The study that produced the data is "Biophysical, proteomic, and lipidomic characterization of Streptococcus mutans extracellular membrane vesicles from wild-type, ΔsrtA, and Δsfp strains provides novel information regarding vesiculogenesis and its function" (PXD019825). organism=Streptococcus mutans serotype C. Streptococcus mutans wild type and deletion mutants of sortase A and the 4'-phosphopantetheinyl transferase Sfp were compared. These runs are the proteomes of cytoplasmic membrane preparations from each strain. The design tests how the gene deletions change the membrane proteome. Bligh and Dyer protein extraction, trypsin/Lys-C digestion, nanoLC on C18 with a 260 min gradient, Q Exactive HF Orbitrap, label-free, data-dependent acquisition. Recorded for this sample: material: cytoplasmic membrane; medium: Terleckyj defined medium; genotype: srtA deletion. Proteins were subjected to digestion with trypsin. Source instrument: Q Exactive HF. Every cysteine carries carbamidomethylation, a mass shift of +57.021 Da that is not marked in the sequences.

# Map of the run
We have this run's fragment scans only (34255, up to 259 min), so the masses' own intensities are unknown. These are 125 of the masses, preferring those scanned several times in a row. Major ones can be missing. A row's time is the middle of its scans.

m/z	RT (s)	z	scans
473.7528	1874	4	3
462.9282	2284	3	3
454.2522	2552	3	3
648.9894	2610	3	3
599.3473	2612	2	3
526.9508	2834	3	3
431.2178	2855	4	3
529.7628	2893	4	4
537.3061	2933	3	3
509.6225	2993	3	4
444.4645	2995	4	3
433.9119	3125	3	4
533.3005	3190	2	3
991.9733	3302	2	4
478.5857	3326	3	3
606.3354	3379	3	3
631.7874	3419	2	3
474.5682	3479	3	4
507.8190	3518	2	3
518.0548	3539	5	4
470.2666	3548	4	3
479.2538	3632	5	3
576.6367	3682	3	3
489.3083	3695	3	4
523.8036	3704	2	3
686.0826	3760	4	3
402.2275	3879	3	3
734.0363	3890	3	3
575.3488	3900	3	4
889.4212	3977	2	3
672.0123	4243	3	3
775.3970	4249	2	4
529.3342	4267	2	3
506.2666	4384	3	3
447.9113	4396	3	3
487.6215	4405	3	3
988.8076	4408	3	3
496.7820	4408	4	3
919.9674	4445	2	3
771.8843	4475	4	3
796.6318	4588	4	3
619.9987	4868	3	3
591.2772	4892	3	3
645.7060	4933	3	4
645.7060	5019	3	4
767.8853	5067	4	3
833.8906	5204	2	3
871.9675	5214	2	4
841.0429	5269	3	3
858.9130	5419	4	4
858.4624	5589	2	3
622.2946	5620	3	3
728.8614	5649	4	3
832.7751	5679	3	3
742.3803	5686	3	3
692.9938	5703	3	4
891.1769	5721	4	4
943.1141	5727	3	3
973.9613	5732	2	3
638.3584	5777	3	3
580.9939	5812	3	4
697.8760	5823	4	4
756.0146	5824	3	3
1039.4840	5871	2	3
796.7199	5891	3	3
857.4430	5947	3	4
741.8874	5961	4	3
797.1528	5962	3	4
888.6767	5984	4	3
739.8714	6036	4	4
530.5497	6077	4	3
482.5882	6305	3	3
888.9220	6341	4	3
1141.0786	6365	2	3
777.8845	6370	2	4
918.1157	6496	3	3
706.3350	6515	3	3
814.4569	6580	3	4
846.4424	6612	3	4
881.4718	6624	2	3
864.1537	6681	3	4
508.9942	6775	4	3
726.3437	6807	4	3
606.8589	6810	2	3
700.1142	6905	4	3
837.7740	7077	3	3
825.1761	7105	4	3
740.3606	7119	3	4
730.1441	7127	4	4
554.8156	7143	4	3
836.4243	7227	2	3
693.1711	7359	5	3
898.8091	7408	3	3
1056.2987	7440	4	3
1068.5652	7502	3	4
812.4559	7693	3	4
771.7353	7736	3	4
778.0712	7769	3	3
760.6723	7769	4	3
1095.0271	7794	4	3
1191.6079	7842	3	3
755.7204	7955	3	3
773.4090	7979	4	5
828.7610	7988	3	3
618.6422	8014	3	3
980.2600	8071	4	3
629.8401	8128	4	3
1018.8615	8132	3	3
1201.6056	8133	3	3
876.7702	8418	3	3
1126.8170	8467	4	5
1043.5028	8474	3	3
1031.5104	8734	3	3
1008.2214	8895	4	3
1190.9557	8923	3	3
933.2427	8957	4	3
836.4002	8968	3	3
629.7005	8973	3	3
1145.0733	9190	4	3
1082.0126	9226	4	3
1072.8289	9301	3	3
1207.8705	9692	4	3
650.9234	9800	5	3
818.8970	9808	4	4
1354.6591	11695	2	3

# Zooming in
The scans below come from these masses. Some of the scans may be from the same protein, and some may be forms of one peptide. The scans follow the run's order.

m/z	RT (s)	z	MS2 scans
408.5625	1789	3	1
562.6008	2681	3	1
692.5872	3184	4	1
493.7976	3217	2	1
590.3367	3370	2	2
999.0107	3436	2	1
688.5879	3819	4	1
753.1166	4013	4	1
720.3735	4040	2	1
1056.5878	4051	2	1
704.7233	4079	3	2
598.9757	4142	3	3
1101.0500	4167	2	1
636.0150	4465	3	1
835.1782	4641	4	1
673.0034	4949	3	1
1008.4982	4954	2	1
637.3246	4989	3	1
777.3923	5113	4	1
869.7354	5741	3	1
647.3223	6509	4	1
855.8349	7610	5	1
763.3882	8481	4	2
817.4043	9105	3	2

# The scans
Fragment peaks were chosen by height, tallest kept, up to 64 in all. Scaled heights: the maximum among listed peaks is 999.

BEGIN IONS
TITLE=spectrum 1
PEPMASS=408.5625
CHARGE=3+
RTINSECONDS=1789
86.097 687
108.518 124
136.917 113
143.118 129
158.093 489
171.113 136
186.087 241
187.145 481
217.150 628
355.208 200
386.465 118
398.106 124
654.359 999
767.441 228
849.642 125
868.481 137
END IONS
Peak labels: {"y6+": 654.359, "immonium L/I": 86.097, "a2+": 158.093, "b2+": 186.087, "y7+": 767.441, "y3+": 355.208, "y8+": 868.481, "int AV": 171.113, "int AV-CO": 143.118}
Hits:
1) NAAVTLGIEHAK - 90%

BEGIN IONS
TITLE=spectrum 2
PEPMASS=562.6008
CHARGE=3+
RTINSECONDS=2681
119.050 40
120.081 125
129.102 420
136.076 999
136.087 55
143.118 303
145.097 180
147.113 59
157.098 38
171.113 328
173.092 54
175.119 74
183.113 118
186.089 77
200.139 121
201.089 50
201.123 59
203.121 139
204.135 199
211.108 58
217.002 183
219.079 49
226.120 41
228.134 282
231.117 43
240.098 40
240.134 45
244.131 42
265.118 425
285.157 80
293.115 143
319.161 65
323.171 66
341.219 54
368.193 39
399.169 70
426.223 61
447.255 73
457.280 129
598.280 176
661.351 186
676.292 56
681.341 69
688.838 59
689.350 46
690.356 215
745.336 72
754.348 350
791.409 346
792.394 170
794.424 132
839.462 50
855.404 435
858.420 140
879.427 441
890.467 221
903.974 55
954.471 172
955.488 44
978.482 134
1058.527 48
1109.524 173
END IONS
Peak labels: {"immonium Y": 136.076, "y8+": 879.427, "a2+": 265.118, "y1-H2O+": 129.102, "y2+": 204.135, "y6+": 661.351, "y10+": 1109.524, "y7+": 792.394, "b2+": 293.115, "y9+": 978.482, "int QGV": 285.157, "y4+": 447.255, "y3+": 319.161, "y1+": 147.113, "y13-NH3++": 688.838}
Hits:
1) YEQGVMVSMVDKDGK - 99%
Likely co-fragmented peptide: INLQGTTVLM[+15.9949]ATHNR, 3+, precursor 562.30. Ions: y1+ 175.119, b2+ 228.134, b3+ 341.219, y3+ 426.223, y6+ 745.336, y7+ 858.420

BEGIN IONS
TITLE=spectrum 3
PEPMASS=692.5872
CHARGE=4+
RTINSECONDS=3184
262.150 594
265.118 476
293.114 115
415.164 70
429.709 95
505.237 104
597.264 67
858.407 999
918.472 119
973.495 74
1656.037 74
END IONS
Peak labels: {"y8+": 858.407, "y2+": 262.150, "a2+": 265.118, "b2+": 293.114, "y5+": 505.237, "y8++": 429.709, "int PQQGAD": 597.264}
Hits:
1) YEQGVM[+15.9949]VSMVDKDGKLIPQQGADSR - 30%
2) YEQGVMVSM[+15.9949]VDKDGKLIPQQGADSR - 30%
These differ only in where the modification sits.

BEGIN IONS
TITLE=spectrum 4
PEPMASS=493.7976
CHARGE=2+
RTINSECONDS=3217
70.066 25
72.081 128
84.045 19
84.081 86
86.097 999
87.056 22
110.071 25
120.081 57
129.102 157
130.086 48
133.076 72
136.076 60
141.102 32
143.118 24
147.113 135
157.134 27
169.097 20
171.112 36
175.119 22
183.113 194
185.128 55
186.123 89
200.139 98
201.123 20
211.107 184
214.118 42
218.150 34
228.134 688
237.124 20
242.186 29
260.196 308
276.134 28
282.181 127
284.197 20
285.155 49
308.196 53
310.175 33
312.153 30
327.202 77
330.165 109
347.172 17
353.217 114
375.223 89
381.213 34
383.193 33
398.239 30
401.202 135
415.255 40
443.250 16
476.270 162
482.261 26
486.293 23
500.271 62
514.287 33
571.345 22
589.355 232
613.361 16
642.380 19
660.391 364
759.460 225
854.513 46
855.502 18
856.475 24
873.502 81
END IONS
Peak labels: {"immonium L/I": 86.097, "b2+": 228.134, "y6+": 660.391, "y2+": 260.196, "y5+": 589.355, "y7+": 759.460, "b2-NH3+": 211.107, "y4+": 476.270, "y1-H2O+": 129.102, "y1+": 147.113, "int ALTD": 401.202, "immonium V": 72.081, "int LTD": 330.165, "a2+": 200.139, "int NV-CO": 186.123, "y3+": 375.223, "immonium K-NH3": 84.081, "y8+": 873.502, "b3+": 327.202, "int AL": 185.128, "int NVA": 285.155, "y1-NH3+": 130.086, "int NV": 214.118, "int VA": 171.112, "b4-NH3+": 381.213, "b3-NH3+": 310.175, "int LTD-H2O": 312.153, "b4+": 398.239, "y2-H2O+": 242.186, "int AL-CO": 157.134, "y8-NH3+": 856.475, "int VA-CO": 143.118, "y5-H2O+": 571.345, "immonium N": 87.056, "int VAL": 284.197, "y6-H2O+": 642.380, "int LTDI": 443.250}
Hits:
1) LNVALTDIK - 99%

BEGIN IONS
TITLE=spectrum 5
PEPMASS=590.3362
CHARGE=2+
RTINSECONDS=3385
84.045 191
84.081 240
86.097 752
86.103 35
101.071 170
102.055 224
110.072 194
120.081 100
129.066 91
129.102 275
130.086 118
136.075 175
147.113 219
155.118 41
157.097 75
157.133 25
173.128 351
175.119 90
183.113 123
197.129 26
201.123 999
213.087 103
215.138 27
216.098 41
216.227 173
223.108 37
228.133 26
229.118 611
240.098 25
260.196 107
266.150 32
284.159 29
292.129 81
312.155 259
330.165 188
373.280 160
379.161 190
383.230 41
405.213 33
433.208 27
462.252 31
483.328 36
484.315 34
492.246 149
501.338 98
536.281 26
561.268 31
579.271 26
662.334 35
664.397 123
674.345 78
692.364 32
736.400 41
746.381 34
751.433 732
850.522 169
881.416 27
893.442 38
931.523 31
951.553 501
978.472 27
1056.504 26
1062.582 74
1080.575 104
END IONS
Peak labels: {"a2+": 201.123, "immonium L/I": 86.097, "y6+": 751.433, "b2+": 229.118, "y8+": 951.553, "y1-H2O+": 129.102, "b3-H2O+": 312.155, "immonium K-NH3": 84.081, "immonium E": 102.055, "y1+": 147.113, "immonium E-H2O": 84.045, "int SYQ": 379.161, "b3+": 330.165, "immonium Y": 136.075, "immonium Q": 101.071, "y3+": 373.280, "int SYQL": 492.246, "y5+": 664.397, "y1-NH3+": 130.086, "y2+": 260.196, "y4+": 501.338, "int YQ": 292.129, "y9-H2O+": 1062.582, "y4-H2O+": 483.328, "y4-NH3+": 484.315, "int YQL": 405.213}
Hits:
1) VETVSYQLLK - 99%

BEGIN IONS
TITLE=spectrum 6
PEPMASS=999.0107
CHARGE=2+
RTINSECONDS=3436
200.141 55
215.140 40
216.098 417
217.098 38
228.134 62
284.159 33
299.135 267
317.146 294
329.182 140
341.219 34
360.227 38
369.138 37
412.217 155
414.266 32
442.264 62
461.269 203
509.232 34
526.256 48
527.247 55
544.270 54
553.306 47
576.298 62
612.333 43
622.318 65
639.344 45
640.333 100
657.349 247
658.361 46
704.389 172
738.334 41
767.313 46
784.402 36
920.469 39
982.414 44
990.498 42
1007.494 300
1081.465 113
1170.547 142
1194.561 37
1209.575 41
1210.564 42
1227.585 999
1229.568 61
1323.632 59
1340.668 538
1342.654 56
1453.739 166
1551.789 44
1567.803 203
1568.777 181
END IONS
Peak labels: {"y11+": 1227.585, "y12+": 1340.668, "b2+": 216.098, "y9+": 1007.494, "b3+": 317.146, "b3-H2O+": 299.135, "b6+": 657.349, "y4+": 461.269, "y14+": 1567.803, "y6+": 704.389, "y13+": 1453.739, "b4-H2O+": 412.217, "y10+": 1170.547, "int TLN": 329.182, "b6-NH3+": 640.333, "y5+": 576.298, "int TLNL": 442.264, "int LN": 228.134, "y12-NH3+": 1323.632, "b5-NH3+": 527.247, "int LN-CO": 200.141, "b5+": 544.270, "b5-H2O+": 526.256, "b6-H2O+": 639.344, "precursor-NH3++": 990.498, "y11-NH3+": 1210.564, "y11-H2O+": 1209.575, "int TL": 215.140, "y8+": 920.469, "y3+": 360.227, "y14++": 784.402, "int LNL": 341.219}
Hits:
1) SQTLNLLGYSTDKDTNVK - 99%

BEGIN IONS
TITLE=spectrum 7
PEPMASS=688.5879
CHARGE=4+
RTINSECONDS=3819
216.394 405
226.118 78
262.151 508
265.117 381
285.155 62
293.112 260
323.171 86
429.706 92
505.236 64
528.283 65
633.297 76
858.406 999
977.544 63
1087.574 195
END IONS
Peak labels: {"y8+": 858.406, "y2+": 262.151, "a2+": 265.117, "b2+": 293.112, "y8++": 429.706, "int PQ": 226.118, "y6+": 633.297, "y5+": 505.236, "int QGV": 285.155}
Hits:
1) YEQGVMVSMVDKDGKLIPQQGADSR - 60%

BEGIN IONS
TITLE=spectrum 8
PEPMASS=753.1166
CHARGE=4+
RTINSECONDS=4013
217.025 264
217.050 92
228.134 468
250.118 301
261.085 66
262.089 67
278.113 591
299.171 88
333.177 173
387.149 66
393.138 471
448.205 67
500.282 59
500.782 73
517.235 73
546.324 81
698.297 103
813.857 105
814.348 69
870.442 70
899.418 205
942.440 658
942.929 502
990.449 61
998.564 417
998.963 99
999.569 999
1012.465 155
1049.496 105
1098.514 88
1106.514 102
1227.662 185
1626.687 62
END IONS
Peak labels: {"y17++": 942.440, "b2+": 228.134, "y3+": 333.177, "y9+": 1012.465, "y19++": 1049.496, "y14++": 813.857, "y6+": 698.297, "y20++": 1106.514, "y18++": 998.963, "b3+": 299.171, "y4+": 448.205, "int QEE": 387.149, "y18-NH3++": 990.449}
Hits:
1) NLAQEELNTLSGINEENKGKESYDADK - 90%

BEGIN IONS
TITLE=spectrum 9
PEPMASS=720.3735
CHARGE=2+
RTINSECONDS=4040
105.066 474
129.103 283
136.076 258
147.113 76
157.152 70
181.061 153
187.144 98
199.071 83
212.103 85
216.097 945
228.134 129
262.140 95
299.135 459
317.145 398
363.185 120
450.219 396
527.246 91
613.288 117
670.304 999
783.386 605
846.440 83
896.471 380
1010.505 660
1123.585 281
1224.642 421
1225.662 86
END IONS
Compared with scan 6, the neutral mass is about 557.27 Da lighter. Recurring here: scan 6's b2+ and b3+. Shifted by that mass: that scan's y6+ to 147.113 (y1+ here), y8+ to 363.185 (y3+ here), y9+ to 450.219 (y4+ here), y11+ to 670.304 (y6+ here), y12+ to 783.386 (y7+ here).
Peak labels: {"y6+": 670.304, "b2+": 216.097, "y9+": 1010.505, "y7+": 783.386, "b3-H2O+": 299.135, "y11+": 1224.642, "b3+": 317.145, "y4+": 450.219, "y8+": 896.471, "y1-H2O+": 129.103, "immonium Y": 136.076, "int LN": 228.134, "y3+": 363.185, "y5+": 613.288, "y2+": 262.140, "b5-NH3+": 527.246, "b2-NH3+": 199.071, "y1+": 147.113}
Hits:
1) SQTLNLLGYSTDK - 99%

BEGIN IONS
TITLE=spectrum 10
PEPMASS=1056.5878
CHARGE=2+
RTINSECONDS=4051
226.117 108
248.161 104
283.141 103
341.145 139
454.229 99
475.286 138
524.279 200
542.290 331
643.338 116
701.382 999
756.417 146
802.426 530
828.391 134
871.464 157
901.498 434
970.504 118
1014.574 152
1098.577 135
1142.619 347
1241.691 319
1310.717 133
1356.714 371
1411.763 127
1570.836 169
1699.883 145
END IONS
Peak labels: {"y6+": 701.382, "y7+": 802.426, "y8+": 901.498, "y12+": 1356.714, "y10+": 1142.619, "b5+": 542.290, "y11+": 1241.691, "b5-H2O+": 524.279, "y14+": 1570.836, "b8+": 871.464, "y9+": 1014.574, "b7+": 756.417, "y15+": 1699.883, "int PEN": 341.145, "y4+": 475.286, "b10+": 1098.577, "b12+": 1310.717, "b13+": 1411.763, "b9+": 970.504, "b6+": 643.338, "y2+": 248.161, "int PENI": 454.229}
Hits:
1) LGNKETLDVQIVTPENITK - 90%

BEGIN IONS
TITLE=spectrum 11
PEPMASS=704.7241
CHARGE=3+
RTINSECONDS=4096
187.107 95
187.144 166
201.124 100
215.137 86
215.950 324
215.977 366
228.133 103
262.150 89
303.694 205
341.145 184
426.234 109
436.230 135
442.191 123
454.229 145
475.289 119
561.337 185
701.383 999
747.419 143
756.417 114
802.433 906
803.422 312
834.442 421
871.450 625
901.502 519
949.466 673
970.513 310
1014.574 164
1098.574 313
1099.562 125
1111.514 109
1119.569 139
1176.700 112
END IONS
Same neutral mass as scan 10, in a different charge state. Shared peaks include that scan's b8+, b9+, b10+, y4+, y6+, y7+, y8+ and y9+.
Peak labels: {"y6+": 701.383, "y7+": 802.433, "b8+": 871.450, "y8+": 901.502, "b10+": 1098.574, "b9+": 970.513, "int PEN": 341.145, "int TL-CO": 187.144, "y9+": 1014.574, "int PENI": 454.229, "b8++": 436.230, "int TPEN": 442.191, "y4+": 475.289, "b7+": 756.417, "int VQ": 228.133, "int VT": 201.124, "int TL": 215.137}
Hits:
1) LGNKETLDVQIVTPENITK - 90%

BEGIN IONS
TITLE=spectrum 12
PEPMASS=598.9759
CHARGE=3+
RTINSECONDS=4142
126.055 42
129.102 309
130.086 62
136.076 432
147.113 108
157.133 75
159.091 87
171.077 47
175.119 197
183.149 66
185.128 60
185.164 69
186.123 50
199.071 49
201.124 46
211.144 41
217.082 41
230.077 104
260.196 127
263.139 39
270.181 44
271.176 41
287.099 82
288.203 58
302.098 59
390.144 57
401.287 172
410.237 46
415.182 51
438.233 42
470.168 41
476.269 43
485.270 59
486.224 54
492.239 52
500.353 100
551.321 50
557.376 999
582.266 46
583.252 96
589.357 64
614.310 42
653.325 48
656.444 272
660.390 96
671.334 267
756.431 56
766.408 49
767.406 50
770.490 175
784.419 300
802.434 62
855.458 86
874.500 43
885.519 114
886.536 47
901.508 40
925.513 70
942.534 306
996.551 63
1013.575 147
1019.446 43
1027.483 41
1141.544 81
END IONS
Relative to scan 4, the neutral mass is about 808.33 Da heavier. The peaks in common include scan 4's y1+, y2+, y4+, y5+ and y6+.
Peak labels: {"immonium Y": 136.076, "y1-H2O+": 129.102, "y2+": 260.196, "y1+": 147.113, "y6+": 660.390, "y5+": 589.357, "y1-NH3+": 130.086, "b2-H2O+": 199.071, "y4+": 476.269, "b2+": 217.082}
Hits:
1) ESYDADKLNVALTDIK - 90%

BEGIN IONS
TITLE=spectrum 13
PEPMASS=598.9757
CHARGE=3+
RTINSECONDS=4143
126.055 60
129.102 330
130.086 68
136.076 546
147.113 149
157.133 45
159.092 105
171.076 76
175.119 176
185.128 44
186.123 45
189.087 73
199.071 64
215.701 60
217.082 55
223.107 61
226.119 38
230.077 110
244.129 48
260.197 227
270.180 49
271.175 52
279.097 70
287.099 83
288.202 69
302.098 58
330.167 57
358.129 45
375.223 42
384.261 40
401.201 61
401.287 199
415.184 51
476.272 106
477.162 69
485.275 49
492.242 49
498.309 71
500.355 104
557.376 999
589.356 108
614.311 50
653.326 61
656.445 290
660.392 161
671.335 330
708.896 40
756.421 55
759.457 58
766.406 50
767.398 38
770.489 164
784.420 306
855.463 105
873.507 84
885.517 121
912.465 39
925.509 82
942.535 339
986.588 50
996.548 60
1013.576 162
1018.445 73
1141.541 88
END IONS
The same precursor as scan 12 and at about the same time. Recurring here: scan 12's b2+, y1+, y2+, y4+, y5+ and y6+.
Peak labels: {"immonium Y": 136.076, "y1-H2O+": 129.102, "y2+": 260.197, "y6+": 660.392, "y1+": 147.113, "y5+": 589.356, "y4+": 476.272, "y8+": 873.507, "a2+": 189.087, "b9-H2O+": 1018.445, "b4-H2O+": 477.162, "y1-NH3+": 130.086, "b2-H2O+": 199.071, "int ALTD": 401.201, "int DAD": 302.098, "y7+": 759.457, "int LTD": 330.167, "b2+": 217.082, "y9+": 986.588, "y3+": 375.223}
Hits:
1) ESYDADKLNVALTDIK - 99%

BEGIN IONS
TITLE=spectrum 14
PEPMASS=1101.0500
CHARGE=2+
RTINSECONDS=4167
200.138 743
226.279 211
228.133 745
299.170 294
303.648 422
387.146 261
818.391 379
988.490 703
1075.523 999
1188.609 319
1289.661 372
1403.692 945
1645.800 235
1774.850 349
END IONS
Peak labels: {"y10+": 1075.523, "y13+": 1403.692, "b2+": 228.133, "a2+": 200.138, "y9+": 988.490, "y7+": 818.391, "y12+": 1289.661, "y16+": 1774.850, "y11+": 1188.609, "b3+": 299.170, "int QEE": 387.146, "y15+": 1645.800}
Hits:
1) NLAQEELNTLSGINEENKGK - 90%

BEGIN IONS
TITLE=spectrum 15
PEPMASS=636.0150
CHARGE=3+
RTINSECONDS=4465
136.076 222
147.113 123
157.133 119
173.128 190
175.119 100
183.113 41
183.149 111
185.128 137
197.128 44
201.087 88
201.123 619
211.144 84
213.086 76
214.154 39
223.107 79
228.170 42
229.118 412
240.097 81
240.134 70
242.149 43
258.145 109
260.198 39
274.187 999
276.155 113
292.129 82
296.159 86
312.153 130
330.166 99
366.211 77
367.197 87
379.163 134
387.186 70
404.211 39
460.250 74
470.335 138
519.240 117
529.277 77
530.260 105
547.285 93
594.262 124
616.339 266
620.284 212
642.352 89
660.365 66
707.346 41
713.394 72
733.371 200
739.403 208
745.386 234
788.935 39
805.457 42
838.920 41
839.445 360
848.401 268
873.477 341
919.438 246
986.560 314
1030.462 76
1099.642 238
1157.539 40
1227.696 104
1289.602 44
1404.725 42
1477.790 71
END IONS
Relative to scan 5, the neutral mass is about 726.37 Da heavier. Shared peaks include scan 5's b2+ and b3+. Moved by the same mass: scan 5's y1+ to 873.477 (y8+ here), y2+ to 986.560 (y9+ here), y3+ to 1099.642 (y10+ here), y4+ to 1227.696 (y11+ here), y6+ to 1477.790 (y13+ here).
Peak labels: {"y2+": 274.187, "a2+": 201.123, "b2+": 229.118, "y8+": 873.477, "y9+": 986.560, "y6+": 616.339, "y10+": 1099.642, "y7+": 745.386, "immonium Y": 136.076, "y13++": 739.403, "int SYQ": 379.163, "b3-H2O+": 312.153, "int KE": 258.145, "y11+": 1227.696, "y1+": 175.119, "b3+": 330.166, "int YQ": 292.129, "y4+": 460.250, "y13+": 1477.790, "int KE-H2O": 240.134, "y14++": 788.935}
Hits:
1) VETVSYQLLKEGVADVR - 99%
Likely co-fragmented peptide: QIAAYLAEQADLTDQEK, 3+, precursor 636.32. Ions: y1+ 147.113, b2+ 242.149, y2+ 276.155, y3+ 404.211, y4+ 519.240, b5+ 547.285, y5+ 620.284, b6+ 660.365, y6+ 733.371, y7+ 848.401, y8+ 919.438

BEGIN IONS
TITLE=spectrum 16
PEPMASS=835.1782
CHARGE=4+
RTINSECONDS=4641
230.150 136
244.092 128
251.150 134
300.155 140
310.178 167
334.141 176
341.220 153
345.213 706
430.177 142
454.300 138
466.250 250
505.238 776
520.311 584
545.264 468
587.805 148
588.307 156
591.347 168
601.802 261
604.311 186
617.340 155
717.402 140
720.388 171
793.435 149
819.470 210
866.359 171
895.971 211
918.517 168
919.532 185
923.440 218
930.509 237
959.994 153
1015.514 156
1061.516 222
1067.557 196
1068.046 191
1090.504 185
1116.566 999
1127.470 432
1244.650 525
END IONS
Peak labels: {"y11+": 1116.566, "y4+": 505.238, "y3+": 345.213, "y12+": 1244.650, "b9++": 545.264, "b10++": 601.802, "y9+": 930.509, "y20++": 1067.557, "y5+": 604.311, "int EGF": 334.141, "y14-NH3++": 720.388, "y19-NH3++": 1015.514, "b5+": 617.340, "y18++": 959.994, "y15++": 793.435, "y6+": 717.402, "b2+": 230.150, "int HI": 251.150, "int GEG": 244.092}
Hits:
1) TKHIHWDGNLSQEGFEIVKGEGGVIVCPTK selected as M+2 - 85%

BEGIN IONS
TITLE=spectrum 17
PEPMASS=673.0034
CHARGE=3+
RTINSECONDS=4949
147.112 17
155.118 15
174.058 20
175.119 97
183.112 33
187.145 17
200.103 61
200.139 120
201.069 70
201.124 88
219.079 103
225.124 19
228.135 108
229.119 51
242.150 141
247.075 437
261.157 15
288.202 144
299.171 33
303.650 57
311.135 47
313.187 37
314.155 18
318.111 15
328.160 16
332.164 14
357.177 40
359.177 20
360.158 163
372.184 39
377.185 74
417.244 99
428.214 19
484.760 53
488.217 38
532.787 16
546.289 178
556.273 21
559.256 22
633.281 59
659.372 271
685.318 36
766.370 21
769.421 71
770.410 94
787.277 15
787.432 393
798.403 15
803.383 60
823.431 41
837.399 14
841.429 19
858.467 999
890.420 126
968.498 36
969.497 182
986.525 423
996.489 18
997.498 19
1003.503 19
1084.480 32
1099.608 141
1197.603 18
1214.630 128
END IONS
Peak labels: {"y8+": 890.420, "a2+": 200.139, "b2+": 228.135, "y7+": 803.383, "y5+": 633.281, "y3-H2O+": 372.184, "b6+": 685.318, "b3+": 299.171, "b5+": 556.273, "y9+": 1003.503, "y1+": 147.112, "y2+": 261.157, "b7+": 798.403}
Hits:
1) NLAQEELNTLSGINEENK selected as M+1 - 90%

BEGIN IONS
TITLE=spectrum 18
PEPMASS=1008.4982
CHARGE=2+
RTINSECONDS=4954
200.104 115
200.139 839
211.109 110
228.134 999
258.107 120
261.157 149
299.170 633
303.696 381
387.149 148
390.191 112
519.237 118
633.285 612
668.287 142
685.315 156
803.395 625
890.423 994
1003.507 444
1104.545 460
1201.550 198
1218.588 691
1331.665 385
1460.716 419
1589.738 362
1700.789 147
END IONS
Against scan 14, this peptide measures about 185.10 Da lighter. Shared peaks include scan 14's b2+ and b3+. Moved by the same mass: scan 14's y7+ to 633.285 (y5+ here), y9+ to 803.395 (y7+ here), y10+ to 890.423 (y8+ here), y11+ to 1003.507 (y9+ here), y12+ to 1104.545 (y10+ here).
Peak labels: {"b2+": 228.134, "y8+": 890.423, "a2+": 200.139, "y11+": 1218.588, "b3+": 299.170, "y7+": 803.395, "y5+": 633.285, "y10+": 1104.545, "y9+": 1003.507, "y13+": 1460.716, "y12+": 1331.665, "y14+": 1589.738, "y11-NH3+": 1201.550, "b6+": 685.315, "y2+": 261.157, "int QEE": 387.149, "y15-NH3+": 1700.789, "b6-NH3+": 668.287, "int QE": 258.107, "y4+": 519.237, "int AQ": 200.104, "y3+": 390.191, "b2-NH3+": 211.109}
Hits:
1) NLAQEELNTLSGINEENK - 99%

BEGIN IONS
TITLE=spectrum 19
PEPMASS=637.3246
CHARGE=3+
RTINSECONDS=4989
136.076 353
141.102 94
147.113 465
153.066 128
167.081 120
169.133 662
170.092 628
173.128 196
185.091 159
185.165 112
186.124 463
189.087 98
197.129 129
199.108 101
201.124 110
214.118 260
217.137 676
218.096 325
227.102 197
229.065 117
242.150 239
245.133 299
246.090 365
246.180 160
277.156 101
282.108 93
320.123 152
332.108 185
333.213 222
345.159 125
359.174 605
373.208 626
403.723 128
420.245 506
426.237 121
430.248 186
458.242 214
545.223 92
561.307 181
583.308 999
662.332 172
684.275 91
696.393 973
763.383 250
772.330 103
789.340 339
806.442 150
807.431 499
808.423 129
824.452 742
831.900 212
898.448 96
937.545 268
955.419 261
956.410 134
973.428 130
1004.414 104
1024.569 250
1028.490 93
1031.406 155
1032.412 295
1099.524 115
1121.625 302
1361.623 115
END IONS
Peak labels: nothing assigned
Hits: unidentified

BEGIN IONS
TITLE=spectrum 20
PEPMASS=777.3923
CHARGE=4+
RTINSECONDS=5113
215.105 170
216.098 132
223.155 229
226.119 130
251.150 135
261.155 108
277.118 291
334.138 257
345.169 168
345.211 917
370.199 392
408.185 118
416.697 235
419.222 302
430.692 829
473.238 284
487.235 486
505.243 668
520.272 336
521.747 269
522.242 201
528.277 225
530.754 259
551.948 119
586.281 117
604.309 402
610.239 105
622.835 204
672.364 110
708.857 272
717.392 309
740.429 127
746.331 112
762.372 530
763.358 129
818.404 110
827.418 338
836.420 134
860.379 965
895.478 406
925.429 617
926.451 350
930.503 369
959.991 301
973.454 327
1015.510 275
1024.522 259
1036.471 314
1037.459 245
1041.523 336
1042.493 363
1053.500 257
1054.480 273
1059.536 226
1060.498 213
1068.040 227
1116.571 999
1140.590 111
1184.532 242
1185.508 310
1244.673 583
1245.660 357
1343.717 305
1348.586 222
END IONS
Peak labels: {"y11+": 1116.571, "b7+": 860.379, "y3+": 345.211, "b7++": 430.692, "y4+": 505.243, "y12+": 1244.673, "b8++": 487.235, "y17++": 895.478, "y5+": 604.309, "b3-H2O+": 370.199, "y9+": 930.503, "b9-H2O+": 1042.493, "y10-H2O+": 1041.523, "b8+": 973.454, "y6+": 717.392, "y13+": 1343.717, "y18++": 959.991, "int FE": 277.118, "b18-H2O++": 1015.510, "b9-H2O++": 521.747, "b9++": 530.754, "int EGF": 334.138, "a2+": 223.155, "y10+": 1059.536, "b9+": 1060.498, "y12++": 622.835, "b9-NH3++": 522.242, "b2+": 251.150, "int SQ": 216.098, "b6+": 746.331, "y13++": 672.364}
Hits:
1) HIHWDGNLSQEGFEIVKGEGGVIVCPTK - 99%

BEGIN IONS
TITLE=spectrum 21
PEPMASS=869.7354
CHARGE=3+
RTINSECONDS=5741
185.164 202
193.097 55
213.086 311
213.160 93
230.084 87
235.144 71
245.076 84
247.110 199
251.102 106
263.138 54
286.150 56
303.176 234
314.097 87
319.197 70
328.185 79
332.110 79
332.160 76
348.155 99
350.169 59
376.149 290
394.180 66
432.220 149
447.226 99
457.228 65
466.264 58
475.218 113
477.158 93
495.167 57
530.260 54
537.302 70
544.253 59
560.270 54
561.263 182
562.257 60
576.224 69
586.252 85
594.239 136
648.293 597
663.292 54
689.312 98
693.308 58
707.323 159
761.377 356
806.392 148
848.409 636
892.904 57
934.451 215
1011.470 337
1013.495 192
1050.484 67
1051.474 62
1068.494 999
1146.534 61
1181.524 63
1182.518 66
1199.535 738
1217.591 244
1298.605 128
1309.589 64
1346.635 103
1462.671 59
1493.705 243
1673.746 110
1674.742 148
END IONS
Peak labels: {"y9+": 1068.494, "y10+": 1199.535, "y7+": 848.409, "y5+": 648.293, "y6+": 761.377, "y8+": 1011.470, "int PD": 213.086, "int PDY": 376.149, "y2+": 303.176, "b8+": 934.451, "a2+": 185.164, "b9-H2O+": 1013.495, "y4+": 561.263, "b6+": 707.323, "y3+": 432.220, "b7+": 806.392, "y14+ M+1": 1674.742, "y11+": 1298.605, "int PDYV": 475.218, "y14+": 1673.746, "int SY": 251.102, "b6-H2O+": 689.312, "b2+": 213.160, "int DES-H2O": 314.097, "int DE": 245.076, "int DES": 332.110, "b3+": 328.185, "int SYV-H2O": 332.160, "int YV-CO": 235.144, "y9-H2O+": 1050.484, "y10-H2O+ M+1": 1182.518, "b4+": 457.228, "b11+": 1309.589, "y10-H2O+": 1181.524, "y9-NH3+": 1051.474, "b10+": 1146.534, "int SYV": 350.169, "y2-NH3+": 286.150, "int YV": 263.138}
Hits:
1) VIDESYVQPDYVMGYSLSEEQR - 99%
Likely co-fragmented peptide: VM[+15.9949]FEGFSNFQAFATK, 2+, precursor 870.41. Ions: b2+ 247.110, y3+ 319.197, b3+ 394.180, y4+ 466.264, y5+ 537.302, y11+ 1217.591, y12+ 1346.635, y13+ 1493.705

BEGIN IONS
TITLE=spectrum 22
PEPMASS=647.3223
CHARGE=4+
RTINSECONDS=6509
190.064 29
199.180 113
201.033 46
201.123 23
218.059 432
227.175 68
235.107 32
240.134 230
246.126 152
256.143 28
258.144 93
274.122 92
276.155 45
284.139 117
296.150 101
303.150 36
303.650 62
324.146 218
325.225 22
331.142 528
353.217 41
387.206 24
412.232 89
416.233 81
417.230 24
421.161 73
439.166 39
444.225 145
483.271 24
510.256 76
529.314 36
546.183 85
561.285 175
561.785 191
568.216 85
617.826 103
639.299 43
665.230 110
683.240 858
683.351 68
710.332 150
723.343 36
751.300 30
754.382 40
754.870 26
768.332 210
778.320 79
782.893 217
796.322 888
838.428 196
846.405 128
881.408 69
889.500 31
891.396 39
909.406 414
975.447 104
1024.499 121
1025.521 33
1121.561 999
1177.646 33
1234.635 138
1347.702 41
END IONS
Peak labels: {"y9+": 1121.561, "b6+": 796.322, "b5+": 683.240, "int LGC": 331.142, "int GC": 218.059, "b7+": 909.406, "b2+": 324.146, "y13++": 782.893, "a6+": 768.332, "y7+": 838.428, "y9++ M+1": 561.785, "y9++": 561.285, "int CI-CO": 246.126, "y6+": 710.332, "int LLGC": 444.225, "y10+": 1234.635, "y8+": 1024.499, "int PW": 284.139, "int IL-CO": 199.180, "b5-H2O+": 665.230, "y10++": 617.826, "a2+": 296.150, "y2-H2O+": 258.144, "int CI": 274.122, "int PWK": 412.232, "b4+": 568.216, "int WDED": 546.183, "b6-H2O+": 778.320, "y4+": 510.256, "b3-H2O+": 421.161, "a7+": 881.408, "int PWKAEA": 683.351, "int IL": 227.175, "y2+": 276.155, "y5+": 639.299, "y12++": 754.382, "b3+": 439.166, "b7-H2O+": 891.396, "int AY": 235.107, "int GC-CO": 190.064, "int PW-CO": 256.143, "int PWKA": 483.271, "int CIL": 387.206}
Hits:
1) HWDEDILLGCILPWKAEAYEK - 99%

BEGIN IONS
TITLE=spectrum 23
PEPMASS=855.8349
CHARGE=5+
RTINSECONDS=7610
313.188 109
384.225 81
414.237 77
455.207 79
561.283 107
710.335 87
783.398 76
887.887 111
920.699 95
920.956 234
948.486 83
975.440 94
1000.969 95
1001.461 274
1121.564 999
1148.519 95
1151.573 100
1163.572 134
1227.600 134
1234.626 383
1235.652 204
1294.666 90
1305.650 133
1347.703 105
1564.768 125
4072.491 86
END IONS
Against scan 22, this peptide measures about 1688.88 Da heavier. Shared peaks include that scan's y6+, y9+, y9++ and y10+.
Peak labels: {"y9+": 1121.564, "y10+": 1234.626, "y13+": 1564.768, "int LAQ": 313.188, "y9++": 561.283, "y6+": 710.335, "b4+": 384.225, "int AQLT": 414.237}
Hits:
1) ALAQLTPEIDAFYQKHWDEDILLGCILPWKAEAYEK - 60%

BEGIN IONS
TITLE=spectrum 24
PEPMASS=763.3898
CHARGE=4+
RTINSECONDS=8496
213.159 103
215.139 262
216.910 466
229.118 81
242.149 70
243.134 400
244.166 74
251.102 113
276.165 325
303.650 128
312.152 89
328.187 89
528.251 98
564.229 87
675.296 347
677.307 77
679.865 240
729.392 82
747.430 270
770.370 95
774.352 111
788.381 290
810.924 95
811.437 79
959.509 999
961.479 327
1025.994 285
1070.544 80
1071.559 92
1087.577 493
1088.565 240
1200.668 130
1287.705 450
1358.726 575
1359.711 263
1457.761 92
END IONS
Peak labels: {"y8+": 959.509, "y12+": 1358.726, "y9+": 1087.577, "y11+": 1287.705, "b2+": 243.134, "b6+": 675.296, "y17++": 961.479, "y2+": 276.165, "b7+": 788.381, "y18++": 1025.994, "y6+": 747.430, "a2+": 215.139, "y12++": 679.865, "y10+": 1200.668, "int LV": 213.159, "b7-H2O+": 770.370, "y14++": 810.924, "y13+": 1457.761, "b3-H2O+": 312.152, "int VDL": 328.187, "y13++": 729.392, "int DL": 229.118, "y9-NH3+": 1070.544, "int IQ": 242.149}
Hits:
1) IESMVDLVIEADDYVASIQPDKTIETR - 99%

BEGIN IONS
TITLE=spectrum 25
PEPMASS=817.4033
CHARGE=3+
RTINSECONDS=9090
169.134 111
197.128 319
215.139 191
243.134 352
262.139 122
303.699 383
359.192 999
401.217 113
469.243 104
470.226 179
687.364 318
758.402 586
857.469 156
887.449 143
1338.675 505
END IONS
Peak labels: {"y3+": 359.192, "y7+": 758.402, "b2+": 243.134, "y6+": 687.364, "a2+": 215.139, "y4-NH3+": 470.226, "y8+": 857.469, "b8+": 887.449, "y2+": 262.139, "y4-H2O+": 469.243}
Hits:
1) IESMVDLVIEADDYVASIQPDK - 90%

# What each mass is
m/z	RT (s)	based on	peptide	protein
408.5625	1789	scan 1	NAAVTLGIEHAK	DUF1002 domain-containing protein (A0A0E4G1E9)
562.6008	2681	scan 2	YEQGVMVSMVDKDGK	YrdC-like domain-containing protein (Q8DTG7)
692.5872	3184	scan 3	YEQGVM[+15.9949]VSMVDKDGKLIPQQGADSR (only a guess)	YrdC-like domain-containing protein (Q8DTG7), if the peptide is right
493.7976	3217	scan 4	LNVALTDIK	DUF1002 domain-containing protein (A0A0E4G1E9)
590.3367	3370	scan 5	VETVSYQLLK	YehR family protein (A0AAX1K351)
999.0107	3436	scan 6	SQTLNLLGYSTDKDTNVK	a variant or close relative of DUF1002 domain-containing protein (A0A0E4G1E9)
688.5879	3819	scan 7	YEQGVMVSMVDKDGKLIPQQGADSR (uncertain)	YrdC-like domain-containing protein (Q8DTG7), if the peptide is right
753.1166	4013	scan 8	NLAQEELNTLSGINEENKGKESYDADK	DUF1002 domain-containing protein (A0A0E4G1E9)
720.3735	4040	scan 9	SQTLNLLGYSTDK	a variant or close relative of DUF1002 domain-containing protein (A0A0E4G1E9)
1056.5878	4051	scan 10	LGNKETLDVQIVTPENITK	DUF1002 domain-containing protein (A0A0E4G1E9)
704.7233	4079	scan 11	LGNKETLDVQIVTPENITK	DUF1002 domain-containing protein (A0A0E4G1E9)
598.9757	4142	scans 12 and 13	ESYDADKLNVALTDIK	DUF1002 domain-containing protein (A0A0E4G1E9)
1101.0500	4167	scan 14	NLAQEELNTLSGINEENKGK	DUF1002 domain-containing protein (A0A0E4G1E9)
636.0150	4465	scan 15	VETVSYQLLKEGVADVR	YehR family protein (A0AAX1K351)
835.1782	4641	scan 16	TKHIHWDGNLSQEGFEIVKGEGGVIVCPTK selected as M+2	YrdC-like domain-containing protein (Q8DTG7)
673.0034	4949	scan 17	NLAQEELNTLSGINEENK selected as M+1	DUF1002 domain-containing protein (A0A0E4G1E9)
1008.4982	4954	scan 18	NLAQEELNTLSGINEENK	DUF1002 domain-containing protein (A0A0E4G1E9)
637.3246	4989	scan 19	not assigned	-
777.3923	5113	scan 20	HIHWDGNLSQEGFEIVKGEGGVIVCPTK	YrdC-like domain-containing protein (Q8DTG7)
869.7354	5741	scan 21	VIDESYVQPDYVMGYSLSEEQR	DUF1002 domain-containing protein (A0A0E4G1E9)
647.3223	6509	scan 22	HWDEDILLGCILPWKAEAYEK	YrdC-like domain-containing protein (Q8DTG7)
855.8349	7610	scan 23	ALAQLTPEIDAFYQKHWDEDILLGCILPWKAEAYEK (uncertain)	YrdC-like domain-containing protein (Q8DTG7), if the peptide is right
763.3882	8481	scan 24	IESMVDLVIEADDYVASIQPDKTIETR	YrdC-like domain-containing protein (Q8DTG7)
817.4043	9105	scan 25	IESMVDLVIEADDYVASIQPDK	YrdC-like domain-containing protein (Q8DTG7)

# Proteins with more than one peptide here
- Scans 1, 4, 6, 8, 9, 10, 11, 12, 13, 14, 17, 18 and 21: 10 peptides of DUF1002 domain-containing protein (A0A0E4G1E9) or of its close relatives.
- Scans 2, 16, 20, 22, 24 and 25: 6 peptides of YrdC-like domain-containing protein (SMU_1377c, Q8DTG7). These scans cover residues 2-31, 86-106 and 173-214 of its 261 residues. Scans 3, 7 and 23 may belong here too.
- Scans 5 and 15: 2 peptides of YehR family protein (IGS65_001450, A0AAX1K351). These scans cover residues 34-50 of its 176 residues.